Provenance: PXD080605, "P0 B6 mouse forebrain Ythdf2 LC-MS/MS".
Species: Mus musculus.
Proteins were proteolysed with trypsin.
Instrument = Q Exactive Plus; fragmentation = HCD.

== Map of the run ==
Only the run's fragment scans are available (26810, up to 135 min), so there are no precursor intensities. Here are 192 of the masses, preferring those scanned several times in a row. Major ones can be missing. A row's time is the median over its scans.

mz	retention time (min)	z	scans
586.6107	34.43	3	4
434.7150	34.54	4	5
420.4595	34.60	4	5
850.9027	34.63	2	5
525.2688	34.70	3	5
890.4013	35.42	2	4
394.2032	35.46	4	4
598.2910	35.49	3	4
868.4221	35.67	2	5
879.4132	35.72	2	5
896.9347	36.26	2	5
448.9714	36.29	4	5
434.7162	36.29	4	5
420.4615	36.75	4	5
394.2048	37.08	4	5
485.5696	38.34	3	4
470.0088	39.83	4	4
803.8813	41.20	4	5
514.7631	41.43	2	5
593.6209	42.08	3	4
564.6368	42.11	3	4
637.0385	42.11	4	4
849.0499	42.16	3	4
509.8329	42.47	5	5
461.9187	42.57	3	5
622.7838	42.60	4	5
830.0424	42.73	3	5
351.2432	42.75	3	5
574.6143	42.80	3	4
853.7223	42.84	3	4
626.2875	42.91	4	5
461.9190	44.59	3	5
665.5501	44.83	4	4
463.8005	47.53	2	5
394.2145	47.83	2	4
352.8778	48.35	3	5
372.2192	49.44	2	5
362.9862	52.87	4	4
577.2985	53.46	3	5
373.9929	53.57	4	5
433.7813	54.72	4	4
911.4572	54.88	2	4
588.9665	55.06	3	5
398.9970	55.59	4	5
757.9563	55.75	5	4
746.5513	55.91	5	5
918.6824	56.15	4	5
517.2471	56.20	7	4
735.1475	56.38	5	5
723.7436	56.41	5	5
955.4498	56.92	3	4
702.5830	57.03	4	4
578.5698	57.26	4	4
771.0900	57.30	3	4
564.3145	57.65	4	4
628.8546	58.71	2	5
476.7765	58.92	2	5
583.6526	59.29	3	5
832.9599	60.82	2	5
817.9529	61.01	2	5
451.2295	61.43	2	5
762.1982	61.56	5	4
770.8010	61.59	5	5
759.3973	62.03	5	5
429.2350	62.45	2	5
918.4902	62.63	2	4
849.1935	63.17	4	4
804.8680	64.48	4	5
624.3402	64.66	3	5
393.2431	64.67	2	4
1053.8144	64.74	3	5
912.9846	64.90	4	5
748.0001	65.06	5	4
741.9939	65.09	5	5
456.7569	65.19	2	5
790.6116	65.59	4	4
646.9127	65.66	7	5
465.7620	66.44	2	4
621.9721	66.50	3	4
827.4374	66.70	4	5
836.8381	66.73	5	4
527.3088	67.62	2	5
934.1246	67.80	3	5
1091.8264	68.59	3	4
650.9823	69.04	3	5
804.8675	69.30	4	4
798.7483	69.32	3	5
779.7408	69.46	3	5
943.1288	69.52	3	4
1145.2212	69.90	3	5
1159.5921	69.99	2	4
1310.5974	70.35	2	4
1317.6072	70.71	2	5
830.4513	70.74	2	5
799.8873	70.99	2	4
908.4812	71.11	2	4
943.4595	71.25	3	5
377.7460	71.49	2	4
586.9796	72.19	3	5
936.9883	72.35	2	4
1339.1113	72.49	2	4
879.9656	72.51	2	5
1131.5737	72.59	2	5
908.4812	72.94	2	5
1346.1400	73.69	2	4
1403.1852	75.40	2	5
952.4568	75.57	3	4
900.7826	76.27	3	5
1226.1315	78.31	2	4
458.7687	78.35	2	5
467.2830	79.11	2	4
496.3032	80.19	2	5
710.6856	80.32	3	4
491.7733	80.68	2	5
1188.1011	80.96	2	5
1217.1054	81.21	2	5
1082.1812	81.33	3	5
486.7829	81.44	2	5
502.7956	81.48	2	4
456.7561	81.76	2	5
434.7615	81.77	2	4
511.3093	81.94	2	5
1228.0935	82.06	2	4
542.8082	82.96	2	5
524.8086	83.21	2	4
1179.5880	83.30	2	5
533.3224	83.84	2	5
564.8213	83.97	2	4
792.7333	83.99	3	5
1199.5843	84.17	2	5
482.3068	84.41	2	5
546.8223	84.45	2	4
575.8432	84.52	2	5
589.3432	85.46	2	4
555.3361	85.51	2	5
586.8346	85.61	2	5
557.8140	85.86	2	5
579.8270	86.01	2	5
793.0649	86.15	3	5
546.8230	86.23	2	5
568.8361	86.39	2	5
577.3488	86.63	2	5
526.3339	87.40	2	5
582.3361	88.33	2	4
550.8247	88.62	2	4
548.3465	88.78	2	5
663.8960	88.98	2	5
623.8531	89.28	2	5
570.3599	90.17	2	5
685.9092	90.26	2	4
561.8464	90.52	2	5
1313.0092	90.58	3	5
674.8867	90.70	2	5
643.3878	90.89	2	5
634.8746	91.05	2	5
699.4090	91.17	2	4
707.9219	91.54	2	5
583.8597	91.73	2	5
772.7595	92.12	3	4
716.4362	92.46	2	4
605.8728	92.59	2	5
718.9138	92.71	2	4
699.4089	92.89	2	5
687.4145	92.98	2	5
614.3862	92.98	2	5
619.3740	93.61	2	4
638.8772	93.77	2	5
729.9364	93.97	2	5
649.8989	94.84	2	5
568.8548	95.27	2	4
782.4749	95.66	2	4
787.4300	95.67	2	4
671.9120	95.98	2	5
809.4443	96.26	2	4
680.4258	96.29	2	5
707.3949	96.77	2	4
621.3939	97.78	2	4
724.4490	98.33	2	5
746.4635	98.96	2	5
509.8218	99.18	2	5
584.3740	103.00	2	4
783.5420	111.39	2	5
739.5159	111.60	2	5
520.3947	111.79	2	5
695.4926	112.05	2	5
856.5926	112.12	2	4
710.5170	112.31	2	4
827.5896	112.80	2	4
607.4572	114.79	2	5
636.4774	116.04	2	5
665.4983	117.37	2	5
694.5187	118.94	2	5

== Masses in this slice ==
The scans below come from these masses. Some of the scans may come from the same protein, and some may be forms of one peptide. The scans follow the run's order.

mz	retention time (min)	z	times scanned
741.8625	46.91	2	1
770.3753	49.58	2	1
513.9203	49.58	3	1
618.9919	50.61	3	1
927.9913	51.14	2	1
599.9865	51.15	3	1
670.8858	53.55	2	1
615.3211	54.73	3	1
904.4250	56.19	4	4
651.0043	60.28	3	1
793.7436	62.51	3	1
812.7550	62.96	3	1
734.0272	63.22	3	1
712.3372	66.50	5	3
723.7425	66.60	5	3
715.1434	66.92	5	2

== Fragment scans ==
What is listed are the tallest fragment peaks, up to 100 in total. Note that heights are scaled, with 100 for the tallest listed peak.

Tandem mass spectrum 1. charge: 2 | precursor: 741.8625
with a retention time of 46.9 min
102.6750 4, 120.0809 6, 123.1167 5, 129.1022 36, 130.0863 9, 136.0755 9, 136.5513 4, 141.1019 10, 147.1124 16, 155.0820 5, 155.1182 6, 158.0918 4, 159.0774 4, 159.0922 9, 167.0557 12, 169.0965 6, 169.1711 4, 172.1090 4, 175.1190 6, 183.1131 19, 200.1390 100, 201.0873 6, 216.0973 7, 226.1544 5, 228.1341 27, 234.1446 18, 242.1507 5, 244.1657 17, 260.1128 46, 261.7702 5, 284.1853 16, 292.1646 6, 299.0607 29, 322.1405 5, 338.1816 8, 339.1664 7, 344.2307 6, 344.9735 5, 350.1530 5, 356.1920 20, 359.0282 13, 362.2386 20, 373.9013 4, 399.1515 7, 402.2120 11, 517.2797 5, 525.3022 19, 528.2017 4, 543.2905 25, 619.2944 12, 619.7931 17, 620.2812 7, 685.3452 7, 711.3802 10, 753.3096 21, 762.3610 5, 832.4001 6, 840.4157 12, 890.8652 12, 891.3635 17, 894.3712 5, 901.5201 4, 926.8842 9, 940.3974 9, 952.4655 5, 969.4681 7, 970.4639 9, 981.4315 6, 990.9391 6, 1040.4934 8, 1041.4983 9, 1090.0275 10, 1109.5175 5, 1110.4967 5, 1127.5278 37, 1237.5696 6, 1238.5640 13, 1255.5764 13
Peptide call: NLQSAEEWYKSK
Confidence: very strong
Fragment assignments: 129.1022 y1-H2O; 130.0863 y1-NH3; 136.0755 imm Y; 147.1124 y1; 159.0774 int. SA; 159.0922 imm W; 200.1390 a2; 201.0873 int. AE; 216.0973 int. QS; 228.1341 b2; 234.1446 y2; 242.1507 int. LQ; 292.1646 int. YK; 338.1816 b3-H2O; 339.1664 b3-NH3; 344.2307 y3-H2O; 356.1920 b3; 362.2386 y3; 525.3022 y4; 619.2944 y10-H2O++; 619.7931 y10-NH3++; 711.3802 y5; 840.4157 y6; 969.4681 y7; 1040.4934 y8; 1041.4983 y8 isotope; 1109.5175 y9-H2O; 1110.4967 y9-NH3; 1127.5278 y9; 1237.5696 y10-H2O; 1238.5640 y10-NH3; 1255.5764 y10

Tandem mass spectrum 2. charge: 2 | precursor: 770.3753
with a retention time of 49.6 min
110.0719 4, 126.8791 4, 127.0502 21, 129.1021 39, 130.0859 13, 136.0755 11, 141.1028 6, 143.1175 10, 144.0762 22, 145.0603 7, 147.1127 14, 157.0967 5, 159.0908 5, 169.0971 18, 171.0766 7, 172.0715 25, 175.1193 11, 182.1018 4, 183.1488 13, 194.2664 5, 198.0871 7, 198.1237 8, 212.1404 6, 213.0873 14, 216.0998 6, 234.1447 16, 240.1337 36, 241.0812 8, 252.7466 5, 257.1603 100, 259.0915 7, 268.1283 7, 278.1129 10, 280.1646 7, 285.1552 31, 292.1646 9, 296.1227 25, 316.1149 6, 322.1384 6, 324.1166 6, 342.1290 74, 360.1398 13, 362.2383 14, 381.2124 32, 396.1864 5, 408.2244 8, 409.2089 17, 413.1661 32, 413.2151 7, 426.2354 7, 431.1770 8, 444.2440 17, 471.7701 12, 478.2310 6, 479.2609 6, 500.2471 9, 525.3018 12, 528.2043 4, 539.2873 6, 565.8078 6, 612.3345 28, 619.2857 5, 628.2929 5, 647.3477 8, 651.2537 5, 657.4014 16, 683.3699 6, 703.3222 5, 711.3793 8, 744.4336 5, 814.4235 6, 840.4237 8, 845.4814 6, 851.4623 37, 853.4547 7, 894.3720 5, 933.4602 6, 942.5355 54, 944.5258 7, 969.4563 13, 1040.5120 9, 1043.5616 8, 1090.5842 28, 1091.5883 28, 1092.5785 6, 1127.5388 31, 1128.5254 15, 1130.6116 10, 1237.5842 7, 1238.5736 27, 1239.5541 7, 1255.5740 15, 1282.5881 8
Relative to scan 1, this peptide measures about 57.03 Da heavier. Recurring here: that scan's y3, y4, y5, y6, y7, y8, y9 and y10. Moved by the same mass: that scan's b2 to 285.1552, b3 to 413.2151.
Peptide call: [Carbamidomethyl]-NLQSAEEWYKSK
Confidence: moderate
Fragment assignments: 129.1021 y1-H2O; 130.0859 y1-NH3; 136.0755 imm Y; 144.0762 a1; 147.1127 y1; 159.0908 imm W; 172.0715 b1; 234.1447 y2; 257.1603 a2; 268.1283 b2-NH3; 285.1552 b2; 362.2383 y3; 396.1864 b3-NH3; 413.2151 b3; 500.2471 b4; 525.3018 y4; 619.2857 y10-H2O++; 628.2929 y10++; 711.3793 y5; 840.4237 y6; 969.4563 y7; 1040.5120 y8; 1127.5388 y9; 1237.5842 y10-H2O; 1238.5736 y10-NH3; 1255.5740 y10

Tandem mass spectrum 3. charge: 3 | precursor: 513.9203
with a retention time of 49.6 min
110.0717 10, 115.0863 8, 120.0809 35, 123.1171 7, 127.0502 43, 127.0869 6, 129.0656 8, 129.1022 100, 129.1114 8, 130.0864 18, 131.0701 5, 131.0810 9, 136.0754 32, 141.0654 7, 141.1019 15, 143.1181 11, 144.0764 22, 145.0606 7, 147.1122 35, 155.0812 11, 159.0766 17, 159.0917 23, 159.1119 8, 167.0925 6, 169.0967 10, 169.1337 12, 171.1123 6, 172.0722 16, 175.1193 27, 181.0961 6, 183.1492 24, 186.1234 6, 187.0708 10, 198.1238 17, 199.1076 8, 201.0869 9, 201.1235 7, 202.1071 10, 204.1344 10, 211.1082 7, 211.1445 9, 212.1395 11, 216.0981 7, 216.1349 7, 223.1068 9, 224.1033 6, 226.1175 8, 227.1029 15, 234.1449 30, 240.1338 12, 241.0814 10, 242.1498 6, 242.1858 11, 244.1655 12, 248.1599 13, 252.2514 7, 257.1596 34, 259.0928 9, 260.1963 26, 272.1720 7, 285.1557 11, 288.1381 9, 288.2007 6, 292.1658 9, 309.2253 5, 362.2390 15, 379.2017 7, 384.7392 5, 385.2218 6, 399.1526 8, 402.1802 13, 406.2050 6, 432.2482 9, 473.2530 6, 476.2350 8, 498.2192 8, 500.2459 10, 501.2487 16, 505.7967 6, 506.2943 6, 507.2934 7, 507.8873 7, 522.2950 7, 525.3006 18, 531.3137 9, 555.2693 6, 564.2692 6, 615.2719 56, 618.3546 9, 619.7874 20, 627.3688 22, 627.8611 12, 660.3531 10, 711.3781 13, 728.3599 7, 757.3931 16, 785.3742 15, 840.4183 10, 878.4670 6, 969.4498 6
Relative to scan 1, the neutral mass is about 57.03 Da heavier. The peaks in common include that scan's y1, y2, y3, y4, y5, y6 and y7. Shifted by that mass: that scan's b2 to 285.1557.
Peptide call: [Carbamidomethyl]-NLQSAEEWYKSK
Confidence: strong
Fragment assignments: 129.1022 y1-H2O; 130.0864 y1-NH3; 136.0754 imm Y; 144.0764 a1; 147.1122 y1; 159.0917 imm W; 172.0722 b1; 216.1349 y2-H2O; 234.1449 y2; 257.1596 a2; 285.1557 b2; 362.2390 y3; 385.2218 a3; 476.2350 y7-H2O++; 500.2459 b4; 507.2934 y4-H2O; 525.3006 y4; 555.2693 y9-H2O++; 564.2692 y9++; 619.7874 y10-NH3++; 711.3781 y5; 840.4183 y6; 969.4498 y7

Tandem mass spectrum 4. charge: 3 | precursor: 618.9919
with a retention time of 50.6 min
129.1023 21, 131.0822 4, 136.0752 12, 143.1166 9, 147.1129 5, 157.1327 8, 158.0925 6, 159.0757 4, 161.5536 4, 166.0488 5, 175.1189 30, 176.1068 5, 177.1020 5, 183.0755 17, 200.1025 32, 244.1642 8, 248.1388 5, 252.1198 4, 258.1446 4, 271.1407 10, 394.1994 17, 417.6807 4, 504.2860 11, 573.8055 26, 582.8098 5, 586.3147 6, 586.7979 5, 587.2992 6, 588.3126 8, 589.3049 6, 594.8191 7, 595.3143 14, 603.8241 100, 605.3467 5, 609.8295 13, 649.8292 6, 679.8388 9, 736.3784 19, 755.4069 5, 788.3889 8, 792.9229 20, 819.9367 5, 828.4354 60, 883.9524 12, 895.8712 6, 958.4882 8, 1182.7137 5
Peptide call: AQALLERDGLAEE[Carbamidomethyl]VQR
Confidence: moderate
Alternatives: AQALLERDGLAE[Carbamidomethyl]EVQR, very weak
The site of the modification is ambiguous.
Fragment assignments under the best match: 158.0925 y1-NH3; 175.1189 y1; 183.0755 b2-NH3; 200.1025 b2; 271.1407 b3; 588.3126 y4; 595.3143 y15+++; 679.8388 y11++; 736.3784 y12++; 788.3889 y6; 792.9229 y13++; 819.9367 y14-NH3++; 828.4354 y14++; 883.9524 y15-NH3++; 958.4882 y8

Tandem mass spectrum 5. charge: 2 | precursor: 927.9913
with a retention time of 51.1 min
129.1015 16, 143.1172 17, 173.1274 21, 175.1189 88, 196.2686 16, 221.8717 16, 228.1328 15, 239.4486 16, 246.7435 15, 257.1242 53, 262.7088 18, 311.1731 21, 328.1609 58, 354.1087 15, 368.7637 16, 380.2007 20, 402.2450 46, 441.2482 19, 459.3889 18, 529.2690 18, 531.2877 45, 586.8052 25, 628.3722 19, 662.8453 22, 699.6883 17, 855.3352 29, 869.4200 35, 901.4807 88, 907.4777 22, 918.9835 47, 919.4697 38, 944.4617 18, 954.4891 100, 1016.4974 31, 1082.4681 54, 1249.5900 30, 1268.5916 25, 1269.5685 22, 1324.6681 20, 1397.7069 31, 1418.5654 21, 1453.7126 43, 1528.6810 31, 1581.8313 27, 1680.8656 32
Peptide call: [Carbamidomethyl]-AQALLERDGLAEEVQR
Confidence: moderate
Fragment assignments: 175.1189 y1; 228.1328 int. VQ; 257.1242 b2; 328.1609 b3; 402.2450 y3; 441.2482 b4; 531.2877 y4; 586.8052 y10++; 662.8453 b12++; 901.4807 y8; 918.9835 p-H2O++; 919.4697 p-NH3++; 954.4891 b8; 1016.4974 y9; 1324.6681 b12; 1397.7069 y12-NH3; 1453.7126 b13; 1581.8313 y14-NH3; 1680.8656 b15

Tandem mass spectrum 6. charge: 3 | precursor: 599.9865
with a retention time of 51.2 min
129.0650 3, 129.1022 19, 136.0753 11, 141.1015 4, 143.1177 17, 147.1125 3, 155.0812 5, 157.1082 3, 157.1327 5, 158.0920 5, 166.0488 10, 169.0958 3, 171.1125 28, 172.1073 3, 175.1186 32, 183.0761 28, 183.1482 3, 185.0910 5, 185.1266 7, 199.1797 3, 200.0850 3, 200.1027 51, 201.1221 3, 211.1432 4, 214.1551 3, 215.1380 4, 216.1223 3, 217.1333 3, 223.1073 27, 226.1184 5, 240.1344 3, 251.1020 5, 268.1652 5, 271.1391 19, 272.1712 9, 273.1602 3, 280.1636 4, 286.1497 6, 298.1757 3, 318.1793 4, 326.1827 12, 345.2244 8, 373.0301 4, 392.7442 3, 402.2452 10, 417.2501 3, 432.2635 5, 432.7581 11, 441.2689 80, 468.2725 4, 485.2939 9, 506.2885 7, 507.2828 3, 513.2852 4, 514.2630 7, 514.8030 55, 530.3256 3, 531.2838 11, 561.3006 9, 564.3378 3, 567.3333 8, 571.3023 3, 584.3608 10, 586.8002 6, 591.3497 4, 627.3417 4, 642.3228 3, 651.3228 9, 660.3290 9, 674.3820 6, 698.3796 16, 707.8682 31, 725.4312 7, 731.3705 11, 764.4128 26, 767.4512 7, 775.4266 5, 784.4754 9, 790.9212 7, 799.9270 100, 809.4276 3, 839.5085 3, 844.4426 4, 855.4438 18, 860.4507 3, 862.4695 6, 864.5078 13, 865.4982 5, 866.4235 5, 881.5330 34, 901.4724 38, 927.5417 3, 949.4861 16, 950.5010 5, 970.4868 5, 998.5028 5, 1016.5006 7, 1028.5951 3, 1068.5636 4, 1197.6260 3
Peptide call: AQALLERDGLAEEVQR
Confidence: very strong
Fragment assignments: 143.1177 int. GL-CO; 157.1082 y1-H2O; 157.1327 int. AL-CO; 158.0920 y1-NH3; 171.1125 int. GL; 172.1073 a2; 175.1186 y1; 183.0761 b2-NH3; 185.1266 int. AL; 200.1027 b2; 271.1391 b3; 286.1497 y2-NH3; 402.2452 y3; 514.2630 y4-NH3; 531.2838 y4; 561.3006 b11-NH3++; 586.8002 y10++; 642.3228 y5-H2O; 651.3228 y11++; 660.3290 y5; 707.8682 y12++; 731.3705 y6; 764.4128 y13++; 790.9212 y14-H2O++; 799.9270 y14++; 844.4426 y7; 855.4438 y15-NH3++; 901.4724 y8; 1016.5006 y9

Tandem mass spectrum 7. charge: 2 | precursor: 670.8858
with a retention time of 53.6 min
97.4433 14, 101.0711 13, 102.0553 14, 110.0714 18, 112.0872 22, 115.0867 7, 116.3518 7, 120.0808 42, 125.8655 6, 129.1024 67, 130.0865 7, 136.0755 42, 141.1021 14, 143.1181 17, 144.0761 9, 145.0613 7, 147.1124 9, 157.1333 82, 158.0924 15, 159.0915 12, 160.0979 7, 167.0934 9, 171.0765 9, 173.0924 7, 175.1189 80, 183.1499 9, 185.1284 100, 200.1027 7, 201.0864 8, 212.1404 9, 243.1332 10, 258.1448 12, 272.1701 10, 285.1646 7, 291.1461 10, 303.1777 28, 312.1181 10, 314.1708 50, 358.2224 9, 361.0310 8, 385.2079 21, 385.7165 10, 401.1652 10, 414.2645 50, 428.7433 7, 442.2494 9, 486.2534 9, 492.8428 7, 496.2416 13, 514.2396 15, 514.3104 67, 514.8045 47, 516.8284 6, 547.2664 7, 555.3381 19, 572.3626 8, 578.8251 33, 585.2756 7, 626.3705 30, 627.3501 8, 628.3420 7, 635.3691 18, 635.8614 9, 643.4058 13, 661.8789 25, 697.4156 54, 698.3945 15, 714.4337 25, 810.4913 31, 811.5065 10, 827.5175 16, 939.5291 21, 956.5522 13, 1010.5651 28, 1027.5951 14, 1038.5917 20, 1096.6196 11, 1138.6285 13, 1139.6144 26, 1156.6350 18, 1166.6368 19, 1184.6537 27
Peptide call: ALEAELAALRQR
Confidence: very strong
Fragment assignments: 101.0711 imm Q; 102.0553 imm E; 112.0872 imm R-NH3; 157.1333 a2; 158.0924 y1-NH3; 173.0924 int. EA-CO; 175.1189 y1; 185.1284 b2; 201.0864 int. EA; 243.1332 int. LE; 285.1646 y2-H2O; 303.1777 y2; 314.1708 b3; 385.2079 b4; 414.2645 y7++; 442.2494 y3-NH3; 496.2416 b5-H2O; 514.3104 y9++; 555.3381 y4-NH3; 572.3626 y4; 578.8251 y10++; 626.3705 y5-NH3; 635.3691 y11++; 643.4058 y5; 661.8789 p-H2O++; 697.4156 y6-NH3; 714.4337 y6; 810.4913 y7-NH3; 827.5175 y7; 939.5291 y8-NH3; 956.5522 y8; 1010.5651 y9-NH3; 1027.5951 y9; 1038.5917 b10; 1138.6285 y10-H2O; 1139.6144 y10-NH3; 1156.6350 y10; 1166.6368 b11

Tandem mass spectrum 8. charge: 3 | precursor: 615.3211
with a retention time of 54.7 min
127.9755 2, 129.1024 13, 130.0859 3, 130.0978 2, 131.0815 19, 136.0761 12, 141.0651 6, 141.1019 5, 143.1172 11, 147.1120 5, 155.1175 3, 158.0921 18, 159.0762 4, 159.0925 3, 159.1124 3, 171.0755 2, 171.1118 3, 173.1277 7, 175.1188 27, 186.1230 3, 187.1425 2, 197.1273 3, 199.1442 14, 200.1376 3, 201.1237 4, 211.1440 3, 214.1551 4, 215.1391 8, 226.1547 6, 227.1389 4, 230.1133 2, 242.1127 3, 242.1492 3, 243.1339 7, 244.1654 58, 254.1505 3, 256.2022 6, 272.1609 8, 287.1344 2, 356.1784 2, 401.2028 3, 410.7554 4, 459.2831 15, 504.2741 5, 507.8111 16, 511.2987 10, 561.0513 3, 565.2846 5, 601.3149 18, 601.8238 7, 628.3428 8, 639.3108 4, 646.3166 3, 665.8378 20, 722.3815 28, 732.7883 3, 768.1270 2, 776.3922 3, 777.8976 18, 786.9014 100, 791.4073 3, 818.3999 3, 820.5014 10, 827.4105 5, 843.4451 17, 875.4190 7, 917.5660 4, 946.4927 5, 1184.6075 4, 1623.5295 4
Peptide call: [Carbamidomethyl]-TIEIEGLRGANESLER
Confidence: strong
Fragment assignments: 131.0815 a1; 143.1172 int. GL-CO; 158.0921 y1-NH3; 159.0762 b1; 171.1118 int. GL; 173.1277 int. SL-CO; 175.1188 y1; 201.1237 int. SL; 215.1391 int. IE-CO; 243.1339 int. IE; 244.1654 a2; 254.1505 b2-H2O; 272.1609 b2; 287.1344 y2-NH3; 401.2028 b3; 504.2741 y4; 601.3149 y11++; 665.8378 y12++; 722.3815 y13++; 777.8976 y14-H2O++; 786.9014 y14++; 818.3999 y7; 843.4451 y15++; 875.4190 y8; 1184.6075 y11-NH3

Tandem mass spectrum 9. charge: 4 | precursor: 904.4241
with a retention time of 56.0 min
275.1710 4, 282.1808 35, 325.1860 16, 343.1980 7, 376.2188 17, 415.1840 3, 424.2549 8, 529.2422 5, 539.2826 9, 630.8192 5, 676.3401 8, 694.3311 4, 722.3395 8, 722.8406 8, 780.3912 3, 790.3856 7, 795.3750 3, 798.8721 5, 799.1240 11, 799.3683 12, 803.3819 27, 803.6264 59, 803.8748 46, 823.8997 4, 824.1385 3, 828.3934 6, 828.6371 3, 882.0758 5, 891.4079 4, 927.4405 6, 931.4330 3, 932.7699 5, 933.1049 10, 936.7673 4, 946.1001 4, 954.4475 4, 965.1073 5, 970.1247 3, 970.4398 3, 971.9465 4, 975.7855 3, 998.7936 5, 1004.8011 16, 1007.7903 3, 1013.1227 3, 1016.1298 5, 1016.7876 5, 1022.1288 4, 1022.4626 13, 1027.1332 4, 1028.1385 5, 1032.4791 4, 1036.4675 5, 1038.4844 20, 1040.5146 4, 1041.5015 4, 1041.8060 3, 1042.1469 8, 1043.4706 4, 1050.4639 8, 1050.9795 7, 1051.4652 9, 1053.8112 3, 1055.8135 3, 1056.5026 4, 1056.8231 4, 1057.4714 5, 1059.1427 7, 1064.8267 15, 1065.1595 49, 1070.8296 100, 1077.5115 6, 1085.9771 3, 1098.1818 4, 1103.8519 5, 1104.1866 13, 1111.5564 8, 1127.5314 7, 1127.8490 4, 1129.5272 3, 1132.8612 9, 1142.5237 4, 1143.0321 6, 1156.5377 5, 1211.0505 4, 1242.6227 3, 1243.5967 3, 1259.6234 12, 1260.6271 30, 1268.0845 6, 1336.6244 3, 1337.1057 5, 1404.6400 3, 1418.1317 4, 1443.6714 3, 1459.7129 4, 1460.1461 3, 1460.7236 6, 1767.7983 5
Peptide call: LSVPTSEWQRGDVFTC[Carbamidomethyl]SVMH[Carbamidomethyl]EALHNHYTQK
Confidence: very weak
Alternatives: LSVPTSEWQRGDVFTC[Carbamidomethyl]SVM[Carbamidomethyl]HEALHNHYTQK, very weak; LSVPTSE[Carbamidomethyl]WQRGDVFTC[Carbamidomethyl]SVMHEALHNHYTQK, very weak; LSVPTSEWQRGDVFTC[Carbamidomethyl]SVMHE[Carbamidomethyl]ALHNHYTQK, very weak
The site of the modification is ambiguous.
Fragment assignments under the best match: 275.1710 y2; 282.1808 b3-H2O; 376.2188 y3; 539.2826 y4; 676.3401 y5; 790.3856 y6; 823.8997 y13-H2O++; 927.4405 y7; 1040.5146 y8; 1111.5564 y9; 1404.6400 b24-NH3++

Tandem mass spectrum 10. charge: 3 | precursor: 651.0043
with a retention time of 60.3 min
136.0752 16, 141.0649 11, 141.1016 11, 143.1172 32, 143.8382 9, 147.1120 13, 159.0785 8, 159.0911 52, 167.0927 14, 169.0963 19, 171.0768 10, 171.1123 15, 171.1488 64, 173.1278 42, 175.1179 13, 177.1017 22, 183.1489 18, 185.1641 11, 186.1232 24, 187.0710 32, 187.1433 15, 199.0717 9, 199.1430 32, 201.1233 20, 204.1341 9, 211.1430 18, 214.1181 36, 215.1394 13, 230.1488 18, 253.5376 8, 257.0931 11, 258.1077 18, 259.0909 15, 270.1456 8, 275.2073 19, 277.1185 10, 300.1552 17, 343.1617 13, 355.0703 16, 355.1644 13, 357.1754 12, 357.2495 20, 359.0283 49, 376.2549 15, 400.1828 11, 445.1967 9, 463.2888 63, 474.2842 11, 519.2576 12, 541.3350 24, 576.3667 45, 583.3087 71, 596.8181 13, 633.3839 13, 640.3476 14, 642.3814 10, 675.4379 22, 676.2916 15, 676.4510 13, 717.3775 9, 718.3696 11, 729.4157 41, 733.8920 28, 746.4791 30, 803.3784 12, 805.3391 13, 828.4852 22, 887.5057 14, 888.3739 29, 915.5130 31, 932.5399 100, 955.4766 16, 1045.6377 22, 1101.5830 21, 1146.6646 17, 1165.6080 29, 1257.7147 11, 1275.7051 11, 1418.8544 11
Peptide call: [Carbamidomethyl]-VGEGFEETLGEAVISTKK
Confidence: very weak
Alternatives: [Carbamidomethyl]-VGEGFEETLGEAVLSTKK, very weak
Leucine and isoleucine cannot be told apart here.
Fragment assignments under the best match: 147.1120 y1; 186.1232 a2; 214.1181 b2; 258.1077 int. GEA; 275.2073 y2; 300.1552 int. LGE; 343.1617 b3; 357.1754 int. GEAV; 376.2549 y3; 400.1828 b4; 463.2888 y4; 576.3667 y5; 675.4379 y6; 676.2916 b6; 746.4791 y7; 805.3391 b7; 888.3739 b8-H2O; 915.5130 y9-NH3; 932.5399 y9; 1045.6377 y10; 1146.6646 y11; 1257.7147 y12-H2O; 1275.7051 y12

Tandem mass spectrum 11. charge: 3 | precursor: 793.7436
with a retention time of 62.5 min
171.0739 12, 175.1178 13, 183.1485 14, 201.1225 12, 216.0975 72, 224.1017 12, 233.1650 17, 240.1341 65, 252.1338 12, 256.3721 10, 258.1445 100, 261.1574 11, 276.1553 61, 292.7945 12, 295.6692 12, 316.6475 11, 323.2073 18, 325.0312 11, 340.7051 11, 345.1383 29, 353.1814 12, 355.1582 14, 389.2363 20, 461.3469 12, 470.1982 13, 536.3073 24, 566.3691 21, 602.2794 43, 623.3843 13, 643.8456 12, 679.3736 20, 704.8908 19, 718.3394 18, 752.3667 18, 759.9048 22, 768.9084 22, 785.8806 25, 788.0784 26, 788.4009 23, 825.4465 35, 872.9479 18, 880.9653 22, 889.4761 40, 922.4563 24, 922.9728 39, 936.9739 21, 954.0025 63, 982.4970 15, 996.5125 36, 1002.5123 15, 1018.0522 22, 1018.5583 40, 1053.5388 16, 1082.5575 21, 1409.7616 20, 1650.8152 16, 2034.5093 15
Peptide call: TNEKEQLQGLNDRFAVFIEK
Confidence: very strong
Fragment assignments: 216.0975 b2; 233.1650 int. FI-CO; 258.1445 y2-H2O; 261.1574 int. FI; 276.1553 y2; 345.1383 b3; 389.2363 y3; 536.3073 y4; 602.2794 b5; 704.8908 y12++; 759.9048 y13-H2O++; 768.9084 y13++; 788.0784 p-NH3+++; 825.4465 y14++; 872.9479 b15++; 880.9653 y15-NH3++; 889.4761 y15++; 922.4563 b16++; 954.0025 y16++; 1018.0522 y17++; 1018.5583 y17++ isotope; 1082.5575 y18++

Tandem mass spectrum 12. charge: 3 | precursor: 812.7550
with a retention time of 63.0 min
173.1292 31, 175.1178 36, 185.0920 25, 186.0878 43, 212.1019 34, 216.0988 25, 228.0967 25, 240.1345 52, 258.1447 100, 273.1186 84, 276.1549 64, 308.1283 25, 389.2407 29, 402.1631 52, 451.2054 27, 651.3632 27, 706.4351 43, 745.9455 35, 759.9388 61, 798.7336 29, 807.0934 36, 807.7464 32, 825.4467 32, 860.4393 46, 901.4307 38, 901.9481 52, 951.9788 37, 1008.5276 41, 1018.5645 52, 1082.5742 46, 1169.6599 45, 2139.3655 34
Peptide call: [Carbamidomethyl]-TNEKEQLQGLNDRFAVFIEK
Confidence: very weak
Fragment assignments: 258.1447 y2-H2O; 273.1186 b2; 276.1549 y2; 389.2407 y3; 402.1631 b3; 807.0934 p-NH3+++; 825.4467 y14++; 901.4307 b15++; 1082.5742 y18++

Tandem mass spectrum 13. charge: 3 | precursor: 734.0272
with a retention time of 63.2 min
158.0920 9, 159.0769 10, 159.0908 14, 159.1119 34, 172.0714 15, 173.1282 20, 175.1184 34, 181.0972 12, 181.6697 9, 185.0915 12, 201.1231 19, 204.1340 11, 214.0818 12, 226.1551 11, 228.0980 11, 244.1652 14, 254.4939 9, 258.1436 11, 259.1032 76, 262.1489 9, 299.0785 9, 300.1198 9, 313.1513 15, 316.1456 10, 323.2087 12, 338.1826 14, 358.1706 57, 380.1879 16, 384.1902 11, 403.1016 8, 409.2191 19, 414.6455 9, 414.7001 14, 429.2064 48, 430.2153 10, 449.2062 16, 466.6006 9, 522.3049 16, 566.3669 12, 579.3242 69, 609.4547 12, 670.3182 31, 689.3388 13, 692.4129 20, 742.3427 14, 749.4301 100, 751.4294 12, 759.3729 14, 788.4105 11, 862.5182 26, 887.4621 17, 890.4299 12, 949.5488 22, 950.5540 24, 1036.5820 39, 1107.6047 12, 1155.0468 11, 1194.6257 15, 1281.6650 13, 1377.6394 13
Peptide call: [Carbamidomethyl]-SNVASTAAC[Carbamidomethyl]SSASSLGLGLAYR
Confidence: moderate
Fragment assignments: 158.0920 y1-NH3; 159.0769 int. AS; 173.1282 int. SL-CO; 175.1184 y1; 201.1231 int. SL; 258.1436 int. VAS; 259.1032 b2; 338.1826 y2; 358.1706 b3; 409.2191 y3; 429.2064 b4; 522.3049 y4; 579.3242 y5; 670.3182 b7-H2O; 692.4129 y6; 742.3427 b8-NH3; 749.4301 y7; 759.3729 b8; 862.5182 y8; 949.5488 y9; 950.5540 y9 isotope; 1036.5820 y10; 1107.6047 y11; 1194.6257 y12; 1281.6650 y13

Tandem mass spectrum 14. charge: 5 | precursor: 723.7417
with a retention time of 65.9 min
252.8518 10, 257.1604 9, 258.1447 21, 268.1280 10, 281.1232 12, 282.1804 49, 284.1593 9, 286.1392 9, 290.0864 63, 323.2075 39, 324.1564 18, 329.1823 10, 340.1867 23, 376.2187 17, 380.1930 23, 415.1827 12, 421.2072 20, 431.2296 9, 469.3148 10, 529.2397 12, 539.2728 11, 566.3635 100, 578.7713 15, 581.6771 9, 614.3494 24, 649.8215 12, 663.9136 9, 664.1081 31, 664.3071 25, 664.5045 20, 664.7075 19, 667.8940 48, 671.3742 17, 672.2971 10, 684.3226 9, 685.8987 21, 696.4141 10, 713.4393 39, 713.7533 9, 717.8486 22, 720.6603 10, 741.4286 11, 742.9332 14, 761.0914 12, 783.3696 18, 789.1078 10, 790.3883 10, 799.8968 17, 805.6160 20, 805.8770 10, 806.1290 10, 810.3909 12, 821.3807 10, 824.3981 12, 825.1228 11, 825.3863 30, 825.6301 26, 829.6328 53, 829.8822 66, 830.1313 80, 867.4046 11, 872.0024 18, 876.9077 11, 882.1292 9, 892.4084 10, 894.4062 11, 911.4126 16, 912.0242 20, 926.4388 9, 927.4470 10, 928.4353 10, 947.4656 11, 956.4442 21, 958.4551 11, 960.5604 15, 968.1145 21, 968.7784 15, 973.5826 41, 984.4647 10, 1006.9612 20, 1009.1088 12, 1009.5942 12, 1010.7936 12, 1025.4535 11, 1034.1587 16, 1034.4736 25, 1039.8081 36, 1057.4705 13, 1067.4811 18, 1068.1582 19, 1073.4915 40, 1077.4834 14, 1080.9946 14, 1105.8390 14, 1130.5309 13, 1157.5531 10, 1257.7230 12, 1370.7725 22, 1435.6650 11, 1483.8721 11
Peptide call: LSVPTSEWQRGDVFTC[Carbamidomethyl]SVMHEALH[Carbamidomethyl]NHYTQK
Confidence: very weak
Alternatives: LSVPTSEWQRGDVFTC[Carbamidomethyl]SVMH[Carbamidomethyl]EALHNHYTQK, very weak; LSVPTSEWQRGDVFTC[Carbamidomethyl]SVMHE[Carbamidomethyl]ALHNHYTQK, very weak
The site of the modification is ambiguous.
Fragment assignments under the best match: 257.1604 y2-H2O; 258.1447 y2-NH3; 282.1804 b3-H2O; 376.2187 y3; 717.8486 y11++; 720.6603 y17+++; 783.3696 y12++; 790.3883 y6; 824.3981 y13-NH3++; 867.4046 y14-H2O++; 956.4442 y15++; 984.4647 y7; 1006.9612 y16++; 1010.7936 y24+++; 1039.8081 y25+++; 1073.4915 y26+++; 1105.8390 y27+++

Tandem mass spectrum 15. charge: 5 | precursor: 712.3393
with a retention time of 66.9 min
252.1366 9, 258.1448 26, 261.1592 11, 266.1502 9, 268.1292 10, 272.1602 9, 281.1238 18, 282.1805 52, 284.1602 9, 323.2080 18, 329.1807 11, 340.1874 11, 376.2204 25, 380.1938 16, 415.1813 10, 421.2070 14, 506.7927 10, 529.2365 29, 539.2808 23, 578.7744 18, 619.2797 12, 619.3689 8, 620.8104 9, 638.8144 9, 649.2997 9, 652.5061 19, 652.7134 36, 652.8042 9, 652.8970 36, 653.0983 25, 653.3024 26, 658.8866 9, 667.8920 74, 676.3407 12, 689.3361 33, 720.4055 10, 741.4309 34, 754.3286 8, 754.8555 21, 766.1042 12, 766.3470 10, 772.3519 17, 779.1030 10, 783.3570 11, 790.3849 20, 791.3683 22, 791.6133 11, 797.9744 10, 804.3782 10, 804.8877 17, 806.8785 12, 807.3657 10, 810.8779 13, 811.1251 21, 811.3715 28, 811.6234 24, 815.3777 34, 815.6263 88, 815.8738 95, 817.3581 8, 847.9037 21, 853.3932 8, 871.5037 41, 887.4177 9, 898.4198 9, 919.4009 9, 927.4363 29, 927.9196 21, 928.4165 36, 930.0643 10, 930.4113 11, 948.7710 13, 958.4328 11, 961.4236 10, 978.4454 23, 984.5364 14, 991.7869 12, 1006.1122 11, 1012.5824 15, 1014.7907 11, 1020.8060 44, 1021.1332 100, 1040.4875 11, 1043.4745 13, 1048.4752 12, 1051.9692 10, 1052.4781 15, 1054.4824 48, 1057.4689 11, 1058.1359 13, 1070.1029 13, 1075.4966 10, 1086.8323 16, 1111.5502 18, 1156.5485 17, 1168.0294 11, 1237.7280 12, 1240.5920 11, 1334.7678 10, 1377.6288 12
Peptide call: LSVPTSEWQRGDVFTC[Carbamidomethyl]SVMHEALHNHYTQK
Confidence: very strong
Fragment assignments: 258.1448 y2-NH3; 266.1502 int. SVP-H2O; 282.1805 b3-H2O; 284.1602 int. SVP; 376.2204 y3; 415.1813 int. PTSE; 539.2808 y4; 620.8104 y10++; 652.5061 y27^5; 676.3407 y5; 689.3361 y11++; 754.8555 y12++; 790.3849 y6; 804.3782 y13++; 847.9037 y14++; 919.4009 y15-NH3++; 927.4363 y7; 927.9196 y15++; 928.4165 y15++ isotope; 948.7710 y23+++; 978.4454 y16++; 991.7869 y24+++; 1020.8060 y25+++; 1021.1332 y25+++ isotope; 1043.4745 y17-NH3++; 1051.9692 y17++; 1052.4781 y17++ isotope; 1054.4824 y26+++; 1086.8323 y27+++; 1111.5502 y9; 1240.5920 y10

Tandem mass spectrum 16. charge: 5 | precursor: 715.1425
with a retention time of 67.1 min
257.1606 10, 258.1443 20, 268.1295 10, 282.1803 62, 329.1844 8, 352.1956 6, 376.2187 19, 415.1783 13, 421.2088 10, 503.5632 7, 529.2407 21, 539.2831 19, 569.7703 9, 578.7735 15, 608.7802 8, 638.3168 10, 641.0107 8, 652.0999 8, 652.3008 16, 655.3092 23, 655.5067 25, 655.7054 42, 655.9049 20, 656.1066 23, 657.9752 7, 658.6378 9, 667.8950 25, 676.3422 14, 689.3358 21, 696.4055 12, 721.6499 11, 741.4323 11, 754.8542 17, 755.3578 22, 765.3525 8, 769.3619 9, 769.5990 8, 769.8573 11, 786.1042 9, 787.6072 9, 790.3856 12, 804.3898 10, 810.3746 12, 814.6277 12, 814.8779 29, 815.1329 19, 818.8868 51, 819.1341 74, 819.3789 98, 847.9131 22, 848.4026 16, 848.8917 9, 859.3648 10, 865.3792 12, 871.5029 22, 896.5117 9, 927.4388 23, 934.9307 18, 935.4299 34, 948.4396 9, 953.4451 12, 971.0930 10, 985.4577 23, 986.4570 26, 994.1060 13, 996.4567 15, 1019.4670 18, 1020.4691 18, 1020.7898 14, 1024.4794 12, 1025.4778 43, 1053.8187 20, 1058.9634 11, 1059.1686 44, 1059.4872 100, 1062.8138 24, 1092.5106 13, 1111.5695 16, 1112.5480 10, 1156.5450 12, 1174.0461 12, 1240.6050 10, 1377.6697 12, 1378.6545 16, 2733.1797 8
Relative to scan 15, the neutral mass is about 14.02 Da heavier. Recurring here: scan 15's y6, y7, y9, y10, y11++, y12++, y13++ and y14++. Shifted by that mass, divided by the ion's charge: that scan's y15++ to 934.9307, y16++ to 985.4577, y23+++ to 953.4451, y24+++ to 996.4567, y25+++ to 1025.4778.
Peptide call: LSVPTSEWQRGDVFTC[Propionamide]SVMHEALHNHYTQK
Confidence: strong
Fragment assignments: 257.1606 y2-H2O; 258.1443 y2-NH3; 282.1803 b3-H2O; 376.2187 y3; 539.2831 y4; 655.3092 y27^5; 655.5067 y27^5 isotope; 655.7054 y27^5 2nd isotope; 655.9049 y27^5 3rd isotope; 676.3422 y5; 689.3358 y11++; 754.8542 y12++; 755.3578 y12++ isotope; 790.3856 y6; 804.3898 y13++; 847.9131 y14++; 927.4388 y7; 934.9307 y15++; 935.4299 y15++ isotope; 953.4451 y23+++; 985.4577 y16++; 996.4567 y24+++; 1025.4778 y25+++; 1059.1686 y26+++; 1111.5695 y9; 1240.6050 y10; 1377.6697 y11

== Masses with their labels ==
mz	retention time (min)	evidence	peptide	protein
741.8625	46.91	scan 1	NLQSAEEWYKSK	Ina
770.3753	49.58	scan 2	[Carbamidomethyl]-NLQSAEEWYKSK (uncertain)	Ina, if the peptide is right
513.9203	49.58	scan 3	[Carbamidomethyl]-NLQSAEEWYKSK	Ina
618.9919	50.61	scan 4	AQALLERDGLAEE[Carbamidomethyl]VQR (uncertain)	Ina, if the peptide is right
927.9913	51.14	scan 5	[Carbamidomethyl]-AQALLERDGLAEEVQR (uncertain)	Ina, if the peptide is right
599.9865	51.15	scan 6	AQALLERDGLAEEVQR	Ina
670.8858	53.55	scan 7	ALEAELAALRQR	Ina
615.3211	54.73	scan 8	[Carbamidomethyl]-TIEIEGLRGANESLER	Ina
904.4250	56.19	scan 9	LSVPTSEWQRGDVFTC[Carbamidomethyl]SVMH[Carbamidomethyl]EALHNHYTQK (only a guess)	-
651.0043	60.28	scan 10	[Carbamidomethyl]-VGEGFEETLGEAVISTKK (only a guess)	Ina, if the peptide is right
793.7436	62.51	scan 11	TNEKEQLQGLNDRFAVFIEK	Ina
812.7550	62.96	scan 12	[Carbamidomethyl]-TNEKEQLQGLNDRFAVFIEK (only a guess)	Ina, if the peptide is right
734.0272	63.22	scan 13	[Carbamidomethyl]-SNVASTAAC[Carbamidomethyl]SSASSLGLGLAYR (uncertain)	Ina, if the peptide is right
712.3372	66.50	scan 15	LSVPTSEWQRGDVFTC[Carbamidomethyl]SVMHEALHNHYTQK	-
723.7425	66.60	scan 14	LSVPTSEWQRGDVFTC[Carbamidomethyl]SVMHEALH[Carbamidomethyl]NHYTQK (only a guess)	-
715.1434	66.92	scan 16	LSVPTSEWQRGDVFTC[Propionamide]SVMHEALHNHYTQK	-

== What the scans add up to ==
- Scans 1, 3, 6, 7, 8 and 11: 5 peptides of Alpha-internexin (Ina, P46660). These scans cover residues 92-111, 121-132, 162-177, 279-290 and 323-338 of its 501 residues. Scans 2, 4, 5, 10, 12 and 13 may belong here too.